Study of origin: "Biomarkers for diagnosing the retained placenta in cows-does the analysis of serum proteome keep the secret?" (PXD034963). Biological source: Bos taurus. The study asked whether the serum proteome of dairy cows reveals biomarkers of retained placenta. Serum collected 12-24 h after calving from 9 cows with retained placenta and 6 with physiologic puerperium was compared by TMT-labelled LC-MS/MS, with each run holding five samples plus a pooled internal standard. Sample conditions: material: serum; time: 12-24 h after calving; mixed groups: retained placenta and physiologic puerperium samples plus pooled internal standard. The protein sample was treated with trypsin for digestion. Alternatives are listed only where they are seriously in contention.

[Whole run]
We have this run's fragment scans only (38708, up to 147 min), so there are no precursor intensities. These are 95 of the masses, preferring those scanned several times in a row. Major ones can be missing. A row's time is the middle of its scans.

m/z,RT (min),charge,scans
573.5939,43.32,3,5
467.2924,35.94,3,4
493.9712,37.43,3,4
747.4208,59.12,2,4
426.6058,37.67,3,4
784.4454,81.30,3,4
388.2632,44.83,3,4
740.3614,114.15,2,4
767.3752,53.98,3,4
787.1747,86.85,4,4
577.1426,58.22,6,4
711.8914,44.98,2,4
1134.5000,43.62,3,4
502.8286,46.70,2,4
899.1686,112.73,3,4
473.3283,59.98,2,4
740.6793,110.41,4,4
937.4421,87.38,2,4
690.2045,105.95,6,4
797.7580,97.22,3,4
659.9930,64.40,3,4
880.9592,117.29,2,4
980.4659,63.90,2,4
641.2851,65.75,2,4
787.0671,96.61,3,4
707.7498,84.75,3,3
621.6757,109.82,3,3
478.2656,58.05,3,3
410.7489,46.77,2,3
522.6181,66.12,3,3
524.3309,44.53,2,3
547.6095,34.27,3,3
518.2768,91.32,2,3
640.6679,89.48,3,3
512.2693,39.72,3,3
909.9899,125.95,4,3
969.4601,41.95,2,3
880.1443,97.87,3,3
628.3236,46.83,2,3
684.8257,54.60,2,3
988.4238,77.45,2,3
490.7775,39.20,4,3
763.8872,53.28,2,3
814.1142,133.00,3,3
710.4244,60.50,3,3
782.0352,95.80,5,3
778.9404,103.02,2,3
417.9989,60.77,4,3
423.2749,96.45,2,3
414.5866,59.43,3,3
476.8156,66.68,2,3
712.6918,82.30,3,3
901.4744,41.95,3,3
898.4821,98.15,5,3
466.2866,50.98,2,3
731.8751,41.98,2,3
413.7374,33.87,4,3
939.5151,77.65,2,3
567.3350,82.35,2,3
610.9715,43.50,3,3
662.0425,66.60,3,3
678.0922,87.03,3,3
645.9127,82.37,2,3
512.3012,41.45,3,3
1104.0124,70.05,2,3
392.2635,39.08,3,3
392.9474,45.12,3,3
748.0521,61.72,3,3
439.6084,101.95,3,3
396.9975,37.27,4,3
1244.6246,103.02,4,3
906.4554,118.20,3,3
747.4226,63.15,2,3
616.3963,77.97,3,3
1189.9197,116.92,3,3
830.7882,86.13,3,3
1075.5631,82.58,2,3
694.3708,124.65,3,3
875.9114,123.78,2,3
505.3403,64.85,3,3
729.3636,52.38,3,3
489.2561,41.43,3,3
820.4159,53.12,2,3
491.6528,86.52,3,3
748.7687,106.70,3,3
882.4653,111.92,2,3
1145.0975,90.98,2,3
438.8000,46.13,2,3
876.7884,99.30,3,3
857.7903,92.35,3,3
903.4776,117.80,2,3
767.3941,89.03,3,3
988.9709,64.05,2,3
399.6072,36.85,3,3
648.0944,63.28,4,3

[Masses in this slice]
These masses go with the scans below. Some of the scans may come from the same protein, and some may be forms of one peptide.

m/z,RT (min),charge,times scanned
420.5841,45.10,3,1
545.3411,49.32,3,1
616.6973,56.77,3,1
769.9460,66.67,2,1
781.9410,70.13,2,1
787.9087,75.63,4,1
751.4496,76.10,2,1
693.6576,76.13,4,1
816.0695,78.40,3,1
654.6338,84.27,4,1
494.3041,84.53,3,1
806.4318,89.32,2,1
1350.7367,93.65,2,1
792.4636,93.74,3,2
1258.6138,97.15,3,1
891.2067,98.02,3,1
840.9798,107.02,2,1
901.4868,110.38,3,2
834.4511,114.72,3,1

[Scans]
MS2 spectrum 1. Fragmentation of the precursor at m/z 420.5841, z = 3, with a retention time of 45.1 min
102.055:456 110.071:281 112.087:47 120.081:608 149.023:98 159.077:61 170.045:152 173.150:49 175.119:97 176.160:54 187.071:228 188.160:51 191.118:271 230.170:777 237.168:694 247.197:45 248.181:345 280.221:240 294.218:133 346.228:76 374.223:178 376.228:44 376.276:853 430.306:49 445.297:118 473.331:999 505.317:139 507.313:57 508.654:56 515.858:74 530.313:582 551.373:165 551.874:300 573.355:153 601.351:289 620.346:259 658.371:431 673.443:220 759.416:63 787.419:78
Peptide candidates:
#1 (+229.16)-GSVGAGEPK(+229.16): 99%
Protein: Transthyretin (TTR, O46375)
Fragment assignments: y2 (473.33), y1 (376.28), whole tag (230.17), y2^2+ (237.17), b4 (530.31), E immonium (102.06), b6 (658.37), b5 (601.35), internal-GE (187.07), b2 (374.22), a5 (573.36), a3 (445.30), b7 (787.42), a2 (346.23), a7 (759.42), internal-GE-CO (159.08)

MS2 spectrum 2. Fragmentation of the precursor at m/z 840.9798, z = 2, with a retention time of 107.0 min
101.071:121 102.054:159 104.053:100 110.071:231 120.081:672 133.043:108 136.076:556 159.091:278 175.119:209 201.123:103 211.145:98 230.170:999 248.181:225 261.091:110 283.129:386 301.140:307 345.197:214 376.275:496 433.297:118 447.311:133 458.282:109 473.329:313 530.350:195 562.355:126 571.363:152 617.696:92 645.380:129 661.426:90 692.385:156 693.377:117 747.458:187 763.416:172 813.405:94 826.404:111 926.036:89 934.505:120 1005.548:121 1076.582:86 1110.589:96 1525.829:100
Peptide candidates:
#1 (+229.16)-DLLFTDAAIGFLR: 99%
Protein: Inhibitor of carbonic anhydrase (INHCA, A0A3Q1MUV9)
Fragment assignments: whole tag (230.17), F immonium (120.08), b1 (345.20), y1 (175.12), y7 (747.46), b3 (571.36), b7 (1005.55), b6 (934.51), b2 (458.28), y10 (1110.59), b8 (1076.58)

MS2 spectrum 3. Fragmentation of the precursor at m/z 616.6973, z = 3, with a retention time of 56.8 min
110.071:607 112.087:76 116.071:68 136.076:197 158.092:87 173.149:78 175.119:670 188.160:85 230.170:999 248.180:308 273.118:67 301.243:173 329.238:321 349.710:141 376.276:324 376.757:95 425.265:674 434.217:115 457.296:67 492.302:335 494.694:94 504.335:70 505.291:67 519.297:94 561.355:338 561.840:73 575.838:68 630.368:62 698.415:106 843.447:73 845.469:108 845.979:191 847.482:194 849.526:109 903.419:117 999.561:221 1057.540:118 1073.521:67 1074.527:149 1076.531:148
Peptide candidates:
#1 (+229.16)-FK(+229.16)N(+0.98)GMLHGQK(+229.16): 99%
Protein: Beta-2-glycoprotein 1 (APOH, P17690)
Fragment assignments: whole tag (230.17), b3^2+ (425.27), H immonium (110.07), y3 (561.36), y1 (376.28), y7 (999.56), y4^2+ (349.71), b3 (849.53), y4 (698.42), b5^2+ (519.30), y2 (504.34), b6^2+ (575.84)

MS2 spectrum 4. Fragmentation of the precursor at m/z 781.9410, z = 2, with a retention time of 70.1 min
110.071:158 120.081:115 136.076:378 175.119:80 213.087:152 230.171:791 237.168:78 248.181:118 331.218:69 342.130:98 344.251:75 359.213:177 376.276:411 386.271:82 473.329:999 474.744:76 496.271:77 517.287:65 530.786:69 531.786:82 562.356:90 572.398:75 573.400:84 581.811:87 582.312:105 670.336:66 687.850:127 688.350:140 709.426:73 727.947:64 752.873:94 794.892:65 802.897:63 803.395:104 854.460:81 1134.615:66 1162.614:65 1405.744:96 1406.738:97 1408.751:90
Peptide candidates:
#1 (+229.16)-EHSSLAFWK(+229.16): 99%
Protein: Beta-2-glycoprotein 1 (APOH, P17690)
Fragment assignments: whole tag (230.17), y1 (376.28), b1 (359.21), H immonium (110.07), F immonium (120.08), y2 (562.36), b6 (854.46), b2 (496.27), y3 (709.43), a1 (331.22), b4 (670.34)

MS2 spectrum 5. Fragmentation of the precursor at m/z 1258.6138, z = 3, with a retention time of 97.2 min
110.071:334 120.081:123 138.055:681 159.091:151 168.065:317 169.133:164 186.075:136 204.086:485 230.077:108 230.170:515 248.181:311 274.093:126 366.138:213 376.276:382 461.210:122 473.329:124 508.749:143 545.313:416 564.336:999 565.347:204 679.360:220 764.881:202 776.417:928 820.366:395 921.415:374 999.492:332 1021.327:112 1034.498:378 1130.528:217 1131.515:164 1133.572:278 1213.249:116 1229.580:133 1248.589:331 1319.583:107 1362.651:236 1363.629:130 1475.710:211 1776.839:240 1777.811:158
Peptide candidates:
#1 (+229.16)-SLDC(+57.02)DTLVDNISVDPVTGDLWVGC(+57.02)HPN(+0.98)GMK(+229.16): 99%
Protein: Paraoxonase (PON1, Q2KIW1)
Fragment assignments: y3 (564.34), y5 (776.42), whole tag (230.17), b3 (545.31), b5 (820.37), y1 (376.28), b7 (1034.50), b6 (921.42), H immonium (110.07), y16^2+ (999.49), b9 (1248.59), b8 (1133.57), b14 (1776.84), b10 (1362.65), y4 (679.36), y8 (1130.53), b11 (1475.71), y11^2+ (764.88), W immonium (159.09), y9 (1229.58), internal-DN (230.08)

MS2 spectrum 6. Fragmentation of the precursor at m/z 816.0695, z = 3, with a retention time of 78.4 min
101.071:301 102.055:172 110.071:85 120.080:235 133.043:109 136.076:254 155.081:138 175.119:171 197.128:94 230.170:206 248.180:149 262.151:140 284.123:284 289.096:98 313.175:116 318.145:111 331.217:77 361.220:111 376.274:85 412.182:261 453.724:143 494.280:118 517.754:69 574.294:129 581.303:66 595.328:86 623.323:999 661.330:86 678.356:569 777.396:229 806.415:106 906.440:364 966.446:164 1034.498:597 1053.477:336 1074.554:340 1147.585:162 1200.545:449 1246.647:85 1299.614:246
Peptide candidates:
#1 (+229.16)-TYEPGEQIVFSC(+57.02)QPGYVSR: 99%
Protein: Beta-2-glycoprotein 1 (APOH, P17690)
Fragment assignments: b3 (623.32), b7 (1034.50), y6 (678.36), y10 (1200.55), b6 (906.44), y9 (1053.48), Q immonium (101.07), internal-EPG (284.12), internal-PGEQ (412.18), Y immonium (136.08), y11 (1299.61), F immonium (120.08), b5 (777.40), whole tag (230.17), E immonium (102.06), y1 (175.12), y8 (966.45), b8 (1147.59), y2 (262.15), internal-PG (155.08), b2 (494.28), internal-PGY (318.15), y3 (361.22), C(cam) immonium (133.04), y7 (806.42), internal-C(+57.02)Q (289.10), a3 (595.33), y6-NH3 (661.33), b9 (1246.65), b1 (331.22), y5 (581.30)

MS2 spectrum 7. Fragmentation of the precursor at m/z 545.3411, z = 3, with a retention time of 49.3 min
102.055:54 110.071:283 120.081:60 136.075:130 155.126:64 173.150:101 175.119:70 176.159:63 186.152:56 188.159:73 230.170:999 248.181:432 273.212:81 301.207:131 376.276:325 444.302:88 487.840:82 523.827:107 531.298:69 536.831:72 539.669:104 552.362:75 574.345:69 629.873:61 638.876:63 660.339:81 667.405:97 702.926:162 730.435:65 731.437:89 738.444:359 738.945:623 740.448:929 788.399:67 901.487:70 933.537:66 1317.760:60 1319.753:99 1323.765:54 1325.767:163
Peptide candidates: no reliable match

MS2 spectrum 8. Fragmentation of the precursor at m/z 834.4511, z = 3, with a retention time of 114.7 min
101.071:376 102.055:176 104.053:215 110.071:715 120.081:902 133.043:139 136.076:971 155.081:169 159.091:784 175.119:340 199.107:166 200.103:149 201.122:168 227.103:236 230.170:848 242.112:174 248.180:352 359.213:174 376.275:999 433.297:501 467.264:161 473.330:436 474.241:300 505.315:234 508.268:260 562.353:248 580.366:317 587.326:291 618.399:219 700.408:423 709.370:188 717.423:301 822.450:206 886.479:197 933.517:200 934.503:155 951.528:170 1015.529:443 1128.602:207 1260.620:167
Peptide candidates:
#1 (+229.16)-EDLIWELLSQAQEHFGK(+229.16): 99%
Protein: Inhibitor of carbonic anhydrase (INHCA, A0A3Q1MUV9)
Fragment assignments: y1 (376.28), F immonium (120.08), whole tag (230.17), W immonium (159.09), H immonium (110.07), y2 (433.30), b6 (1015.53), b4 (700.41), Q immonium (101.07), y3 (580.37), y4 (717.42), b2 (474.24), b3 (587.33), y3-H2O (562.35), b5 (886.48), E immonium (102.06), b1 (359.21), internal-LS (201.12), internal-QA (200.10)

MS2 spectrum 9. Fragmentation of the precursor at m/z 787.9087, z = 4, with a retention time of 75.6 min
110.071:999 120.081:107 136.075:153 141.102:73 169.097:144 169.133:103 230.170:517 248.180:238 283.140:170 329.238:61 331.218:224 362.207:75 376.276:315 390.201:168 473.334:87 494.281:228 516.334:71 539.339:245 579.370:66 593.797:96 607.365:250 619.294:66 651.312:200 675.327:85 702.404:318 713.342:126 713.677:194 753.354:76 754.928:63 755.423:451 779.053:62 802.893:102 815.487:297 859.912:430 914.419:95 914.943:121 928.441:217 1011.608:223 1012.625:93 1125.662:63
Peptide candidates:
#1 (+229.16)-C(+57.02)PFPSRPDN(+0.98)GFVNHPANPVLYYK(+229.16): 98%
Protein: Beta-2-glycoprotein 1 (APOH, P17690)
Fragment assignments: H immonium (110.07), whole tag (230.17), b13^2+ (859.91), y3 (702.40), y1 (376.28), y4 (815.49), y2 (539.34), y6 (1011.61), b14^2+ (928.44), b9^2+ (651.31), b17^3+ iso1 (713.68), internal-PAN (283.14), b1 (390.20), Y immonium (136.08), internal-PA (169.10), b17^3+ (713.34), F immonium (120.08), b12^2+ (802.89), b8^2+ (593.80), b16^3+ (675.33), b11^2+ (753.35), a1 (362.21), internal-PA-CO (141.10), b14^3+ (619.29)

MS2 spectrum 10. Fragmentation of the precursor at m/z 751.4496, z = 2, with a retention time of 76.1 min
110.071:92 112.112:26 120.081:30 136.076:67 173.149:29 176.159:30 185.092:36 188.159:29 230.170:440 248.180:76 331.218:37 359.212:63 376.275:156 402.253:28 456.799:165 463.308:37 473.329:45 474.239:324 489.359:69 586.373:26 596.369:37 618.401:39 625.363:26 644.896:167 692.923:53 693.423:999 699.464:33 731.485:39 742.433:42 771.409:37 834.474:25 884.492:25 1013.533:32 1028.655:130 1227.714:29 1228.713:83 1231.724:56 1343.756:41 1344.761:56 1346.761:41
Peptide candidates:
#1 (+229.16)-EDPTVLELK(+229.16): 99%
Protein: Paraoxonase (PON1, Q2KIW1)
Fragment assignments: whole tag (230.17), b2 (474.24), y1 (376.28), y7 (1028.66), y2 (489.36), b1 (359.21), y3 (618.40), y4 (731.49), a1 (331.22), b5 (771.41), b7 (1013.53), b6 (884.49)

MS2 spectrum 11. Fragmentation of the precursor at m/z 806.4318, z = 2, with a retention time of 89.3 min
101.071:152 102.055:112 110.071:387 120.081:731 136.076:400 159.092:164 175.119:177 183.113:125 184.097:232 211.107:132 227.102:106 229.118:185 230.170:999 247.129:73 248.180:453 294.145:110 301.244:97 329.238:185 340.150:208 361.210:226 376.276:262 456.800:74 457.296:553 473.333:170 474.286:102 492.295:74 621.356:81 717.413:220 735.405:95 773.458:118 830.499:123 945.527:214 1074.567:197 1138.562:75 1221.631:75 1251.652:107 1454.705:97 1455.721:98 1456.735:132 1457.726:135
Peptide candidates:
#1 (+229.16)-MLFNQQELFGR: 99%
Protein: Inhibitor of carbonic anhydrase (INHCA, A0A3Q1MUV9)
Fragment assignments: whole tag (230.17), F immonium (120.08), b1 (361.21), y1 (175.12), Q immonium (101.07), E immonium (102.06), y10 (1251.65), b2 (474.29), b4 (735.41), b3 (621.36), y9 (1138.56), y4 (492.30)

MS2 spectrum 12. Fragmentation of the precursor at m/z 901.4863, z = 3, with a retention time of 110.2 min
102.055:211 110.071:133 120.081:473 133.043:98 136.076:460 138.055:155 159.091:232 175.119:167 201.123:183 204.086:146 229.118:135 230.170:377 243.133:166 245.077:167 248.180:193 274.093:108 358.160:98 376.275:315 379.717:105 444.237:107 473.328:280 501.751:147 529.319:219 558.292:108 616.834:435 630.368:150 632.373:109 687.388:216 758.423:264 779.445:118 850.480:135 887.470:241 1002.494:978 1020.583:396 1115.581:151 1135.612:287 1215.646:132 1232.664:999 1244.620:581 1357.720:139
Peptide candidates:
#1 (+229.16)-GIETGAEDLEILPN(+0.98)GLAFISSGLR: 99%
Protein: Paraoxonase (PON1, Q2KIW1)
Fragment assignments: y12 (1232.66), b8 (1002.49), b10 (1244.62), F immonium (120.08), y12^2+ (616.83), y10 (1020.58), whole tag (230.17), y11 (1135.61), b6 (758.42), b7 (887.47), b3 (529.32), b5 (687.39), E immonium (102.06), internal-IS (201.12), y1 (175.12), internal-ED (245.08), internal-IE (243.13), b9 (1115.58), b4 (630.37), y8 (850.48), internal-DL (229.12), y12-NH3 (1215.65), y7 (779.45), y6 (632.37), internal-EDL (358.16)

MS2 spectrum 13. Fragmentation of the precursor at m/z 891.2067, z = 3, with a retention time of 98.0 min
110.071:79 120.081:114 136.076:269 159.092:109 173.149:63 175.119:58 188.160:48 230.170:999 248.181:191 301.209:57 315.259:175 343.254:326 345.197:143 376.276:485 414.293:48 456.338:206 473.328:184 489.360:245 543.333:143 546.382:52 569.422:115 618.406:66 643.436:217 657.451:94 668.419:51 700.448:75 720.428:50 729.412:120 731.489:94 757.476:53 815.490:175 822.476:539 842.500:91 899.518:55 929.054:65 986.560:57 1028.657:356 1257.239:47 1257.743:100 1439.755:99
Compared with scan 10, the neutral mass is about 1169.71 Da heavier. The peaks in common include scan 10's y1, y2, y3, y4 and y7.
Peptide candidates:
#1 (+229.16)-ILLMDLNK(+229.16)EDPTVLELK(+229.16): 99%
Protein: Paraoxonase (PON1, Q2KIW1)
Fragment assignments: whole tag (230.17), b10^2+ (822.48), y1 (376.28), y7 (1028.66), b1 (343.25), y2 (489.36), b2 (456.34), a1 (315.26), b5 (815.49), b3 (569.42), y4 (731.49), y3 (618.41), y12^2+ (929.05)

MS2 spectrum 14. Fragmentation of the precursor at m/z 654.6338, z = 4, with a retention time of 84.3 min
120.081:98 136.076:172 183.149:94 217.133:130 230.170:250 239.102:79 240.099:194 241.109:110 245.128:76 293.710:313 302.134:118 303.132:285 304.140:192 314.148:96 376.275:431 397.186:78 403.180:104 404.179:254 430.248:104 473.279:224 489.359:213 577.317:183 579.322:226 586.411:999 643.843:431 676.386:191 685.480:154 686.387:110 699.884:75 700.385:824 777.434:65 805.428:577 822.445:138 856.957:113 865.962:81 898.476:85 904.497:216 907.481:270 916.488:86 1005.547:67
Peptide candidates:
#1 (+229.16)-TC(+57.02)PK(+229.16)PDELPFSTVVPLK(+229.16): 99%
Protein: Beta-2-glycoprotein 1 (APOH, P17690)
Fragment assignments: y3 (586.41), b8^2+ (700.39), y1 (376.28), b7^2+ (643.84), y3^2+ (293.71), b12-H2O^2+ (907.48), whole tag (230.17), b6^2+ (579.32), b4^2+ (473.28), y2 (489.36), y4 (685.48), b10^2+ (822.45), internal-PF-CO (217.13), b11-H2O^2+ (856.96), F immonium (120.08), b12^2+ (916.49), b11^2+ (865.96), internal-PF (245.13)

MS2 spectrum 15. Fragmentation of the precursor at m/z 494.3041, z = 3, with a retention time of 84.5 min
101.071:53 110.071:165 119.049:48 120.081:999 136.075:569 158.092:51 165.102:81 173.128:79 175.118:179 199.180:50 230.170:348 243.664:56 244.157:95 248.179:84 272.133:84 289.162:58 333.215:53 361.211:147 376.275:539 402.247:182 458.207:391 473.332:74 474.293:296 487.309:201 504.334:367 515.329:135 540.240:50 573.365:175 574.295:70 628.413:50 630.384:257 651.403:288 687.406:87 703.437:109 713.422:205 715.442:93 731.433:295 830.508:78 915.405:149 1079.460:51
Peptide candidates:
#1 (+229.16)-MLVGTVFQK(+229.16): 99%
Protein: Paraoxonase (PON1, Q2KIW1)
Fragment assignments: F immonium (120.08), y1 (376.28), y2 (504.33), whole tag (230.17), b2 (474.29), b5 (731.43), y3 (651.40), b4 (630.38), b5-H2O (713.42), y2-NH3 (487.31), b3 (573.37), b1 (361.21), a5 (703.44), y2-NH3^2+ (244.16), b6 (830.51), Q immonium (101.07), a1 (333.22)

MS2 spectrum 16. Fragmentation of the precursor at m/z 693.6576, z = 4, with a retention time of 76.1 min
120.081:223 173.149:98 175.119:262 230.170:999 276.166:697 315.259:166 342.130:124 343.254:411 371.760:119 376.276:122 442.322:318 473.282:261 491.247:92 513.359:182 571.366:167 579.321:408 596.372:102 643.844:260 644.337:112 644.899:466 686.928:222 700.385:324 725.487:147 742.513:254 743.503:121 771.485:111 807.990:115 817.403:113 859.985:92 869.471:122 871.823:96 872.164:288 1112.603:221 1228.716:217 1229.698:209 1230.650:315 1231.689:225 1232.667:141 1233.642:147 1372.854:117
Compared with scan 14, this peptide measures about 156.10 Da heavier. The peaks in common include that scan's b4^2+, b6^2+, b7^2+ and b8^2+. Shifted by that mass, divided by the ion's charge: that scan's y3 to 742.51 (y4 here), y3^2+ to 371.76 (y4^2+ here).
Peptide candidates:
#1 (+229.16)-TC(+57.02)PK(+229.16)PDELPFSTVVPLK(+229.16)R: 90%
Protein: Beta-2-glycoprotein 1 (APOH, P17690)
Fragment assignments: whole tag (230.17), b6^2+ (579.32), b8^2+ (700.39), y1 (175.12), b4^2+ (473.28), b7^2+ (643.84), y4 (742.51), F immonium (120.08), y10^2+ (686.93), y4-NH3 (725.49), internal-PDE (342.13), y4^2+ (371.76), y10 (1372.85), y12^2+ (807.99), b2 (491.25)

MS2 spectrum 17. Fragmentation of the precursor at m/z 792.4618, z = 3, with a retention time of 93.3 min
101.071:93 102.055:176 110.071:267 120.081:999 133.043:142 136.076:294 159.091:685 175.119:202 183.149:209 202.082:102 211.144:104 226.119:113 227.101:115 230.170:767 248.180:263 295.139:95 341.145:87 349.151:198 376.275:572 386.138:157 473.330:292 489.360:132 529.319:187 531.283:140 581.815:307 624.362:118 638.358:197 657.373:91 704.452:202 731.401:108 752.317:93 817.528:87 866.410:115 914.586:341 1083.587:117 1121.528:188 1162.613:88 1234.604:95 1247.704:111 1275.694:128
Peptide candidates:
#1 (+229.16)-RFTC(+57.02)PLTGLWPINTLK(+229.16): 90%
Protein: Beta-2-glycoprotein 1 (APOH, P17690)
Fragment assignments: F immonium (120.08), whole tag (230.17), W immonium (159.09), y1 (376.28), y6 (914.59), b8^2+ (581.82), internal-PL-CO (183.15), y4 (704.45), b9^2+ (638.36), C(cam) immonium (133.04), y2 (489.36), b9 (1275.69), a9 (1247.70), b10^2+ (731.40), internal-PL (211.14), b8 (1162.61), y5 (817.53)

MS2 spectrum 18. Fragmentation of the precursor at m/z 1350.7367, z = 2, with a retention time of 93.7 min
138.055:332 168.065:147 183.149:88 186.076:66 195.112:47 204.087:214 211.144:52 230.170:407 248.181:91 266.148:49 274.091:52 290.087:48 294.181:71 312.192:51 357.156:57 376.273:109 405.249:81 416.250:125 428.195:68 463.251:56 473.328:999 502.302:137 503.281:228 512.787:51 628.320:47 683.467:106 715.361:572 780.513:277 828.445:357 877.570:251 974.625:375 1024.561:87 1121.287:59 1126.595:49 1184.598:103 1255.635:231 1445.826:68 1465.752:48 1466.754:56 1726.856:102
Peptide candidates:
#1 (+229.16)-WSPDLPVC(+57.02)APITC(+57.02)PPPPIPK(+229.16): 99%
Protein: Beta-2-glycoprotein 1 (APOH, P17690)
Fragment assignments: y2 (473.33), b4 (715.36), whole tag (230.17), y7 (974.63), b5 (828.45), y5 (780.51), y6 (877.57), b9 (1255.64), b2 (503.28), internal-PPPPI (502.30), b1 (416.25), y1 (376.27), y4 (683.47), b8 (1184.60), b13 (1726.86), internal-LP-CO (183.15), b7 (1024.56), internal-PPPI (405.25), internal-PIT-H2O (294.18), internal-PVC(+57.02)A (428.20), y11 (1445.83), internal-PVC(+57.02) (357.16), b11 iso1 (1466.75), internal-LP (211.14), internal-PIT (312.19), b11 (1465.75), internal-PP (195.11)

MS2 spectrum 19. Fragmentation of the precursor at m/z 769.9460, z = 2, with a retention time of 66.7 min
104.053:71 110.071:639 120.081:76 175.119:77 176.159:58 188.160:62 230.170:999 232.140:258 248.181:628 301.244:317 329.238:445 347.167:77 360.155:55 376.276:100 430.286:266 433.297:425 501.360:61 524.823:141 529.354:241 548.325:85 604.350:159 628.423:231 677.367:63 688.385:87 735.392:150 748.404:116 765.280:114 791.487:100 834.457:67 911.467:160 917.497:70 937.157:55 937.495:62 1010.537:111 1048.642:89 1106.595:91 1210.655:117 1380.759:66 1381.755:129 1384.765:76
Peptide candidates:
#1 (+229.16)-VTVVYAEDGK(+229.16): 99%
Protein: Paraoxonase (PON1, Q2KIW1)
Fragment assignments: whole tag (230.17), b1 (329.24), y2 (433.30), a1 (301.24), b2 (430.29), b3 (529.35), b4 (628.42), y6 (911.47), y9 (1210.66), y5 (748.40), y7 (1010.54), b5 (791.49), y1 (376.28), b8 (1106.60), y3 (548.33), y4 (677.37), a3 (501.36)

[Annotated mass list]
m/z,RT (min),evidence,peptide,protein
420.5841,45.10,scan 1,(+229.16)-GSVGAGEPK(+229.16),TTR
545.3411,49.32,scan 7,not assigned,-
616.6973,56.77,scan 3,(+229.16)-FK(+229.16)N(+0.98)GMLHGQK(+229.16),APOH
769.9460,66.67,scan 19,(+229.16)-VTVVYAEDGK(+229.16),PON1
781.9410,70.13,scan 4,(+229.16)-EHSSLAFWK(+229.16),APOH
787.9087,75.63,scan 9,(+229.16)-C(+57.02)PFPSRPDN(+0.98)GFVNHPANPVLYYK(+229.16),APOH
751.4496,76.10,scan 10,(+229.16)-EDPTVLELK(+229.16),PON1
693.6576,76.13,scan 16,(+229.16)-TC(+57.02)PK(+229.16)PDELPFSTVVPLK(+229.16)R,APOH
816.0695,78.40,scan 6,(+229.16)-TYEPGEQIVFSC(+57.02)QPGYVSR,APOH
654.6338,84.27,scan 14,(+229.16)-TC(+57.02)PK(+229.16)PDELPFSTVVPLK(+229.16),APOH
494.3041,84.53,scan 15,(+229.16)-MLVGTVFQK(+229.16),PON1
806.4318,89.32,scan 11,(+229.16)-MLFNQQELFGR,INHCA
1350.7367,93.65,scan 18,(+229.16)-WSPDLPVC(+57.02)APITC(+57.02)PPPPIPK(+229.16),APOH
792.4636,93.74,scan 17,(+229.16)-RFTC(+57.02)PLTGLWPINTLK(+229.16),APOH
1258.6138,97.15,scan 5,(+229.16)-SLDC(+57.02)DTLVDNISVDPVTGDLWVGC(+57.02)HPN(+0.98)GMK(+229.16),PON1
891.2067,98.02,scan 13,(+229.16)-ILLMDLNK(+229.16)EDPTVLELK(+229.16),PON1
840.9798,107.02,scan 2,(+229.16)-DLLFTDAAIGFLR,INHCA
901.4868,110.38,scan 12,(+229.16)-GIETGAEDLEILPN(+0.98)GLAFISSGLR,PON1
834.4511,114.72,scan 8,(+229.16)-EDLIWELLSQAQEHFGK(+229.16),INHCA

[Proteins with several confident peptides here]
- Scans 2, 8 and 11: 3 peptides of Inhibitor of carbonic anhydrase (INHCA, A0A3Q1MUV9). These scans cover residues 284-300, 316-328 and 630-640 of its 708 residues.
- Scans 3, 4, 6, 9, 14, 16, 17 and 18: 8 peptides of Beta-2-glycoprotein 1 (APOH, P17690). These scans cover residues 22-58, 63-78, 130-149, 205-227, 286-295 and 328-336 of its 345 residues.
- Scans 5, 10, 12, 13, 15 and 19: 6 peptides of Paraoxonase (PON1, Q2KIW1). These scans cover residues 47-70, 85-101, 261-290, 317-326 and 341-349 of its 355 residues.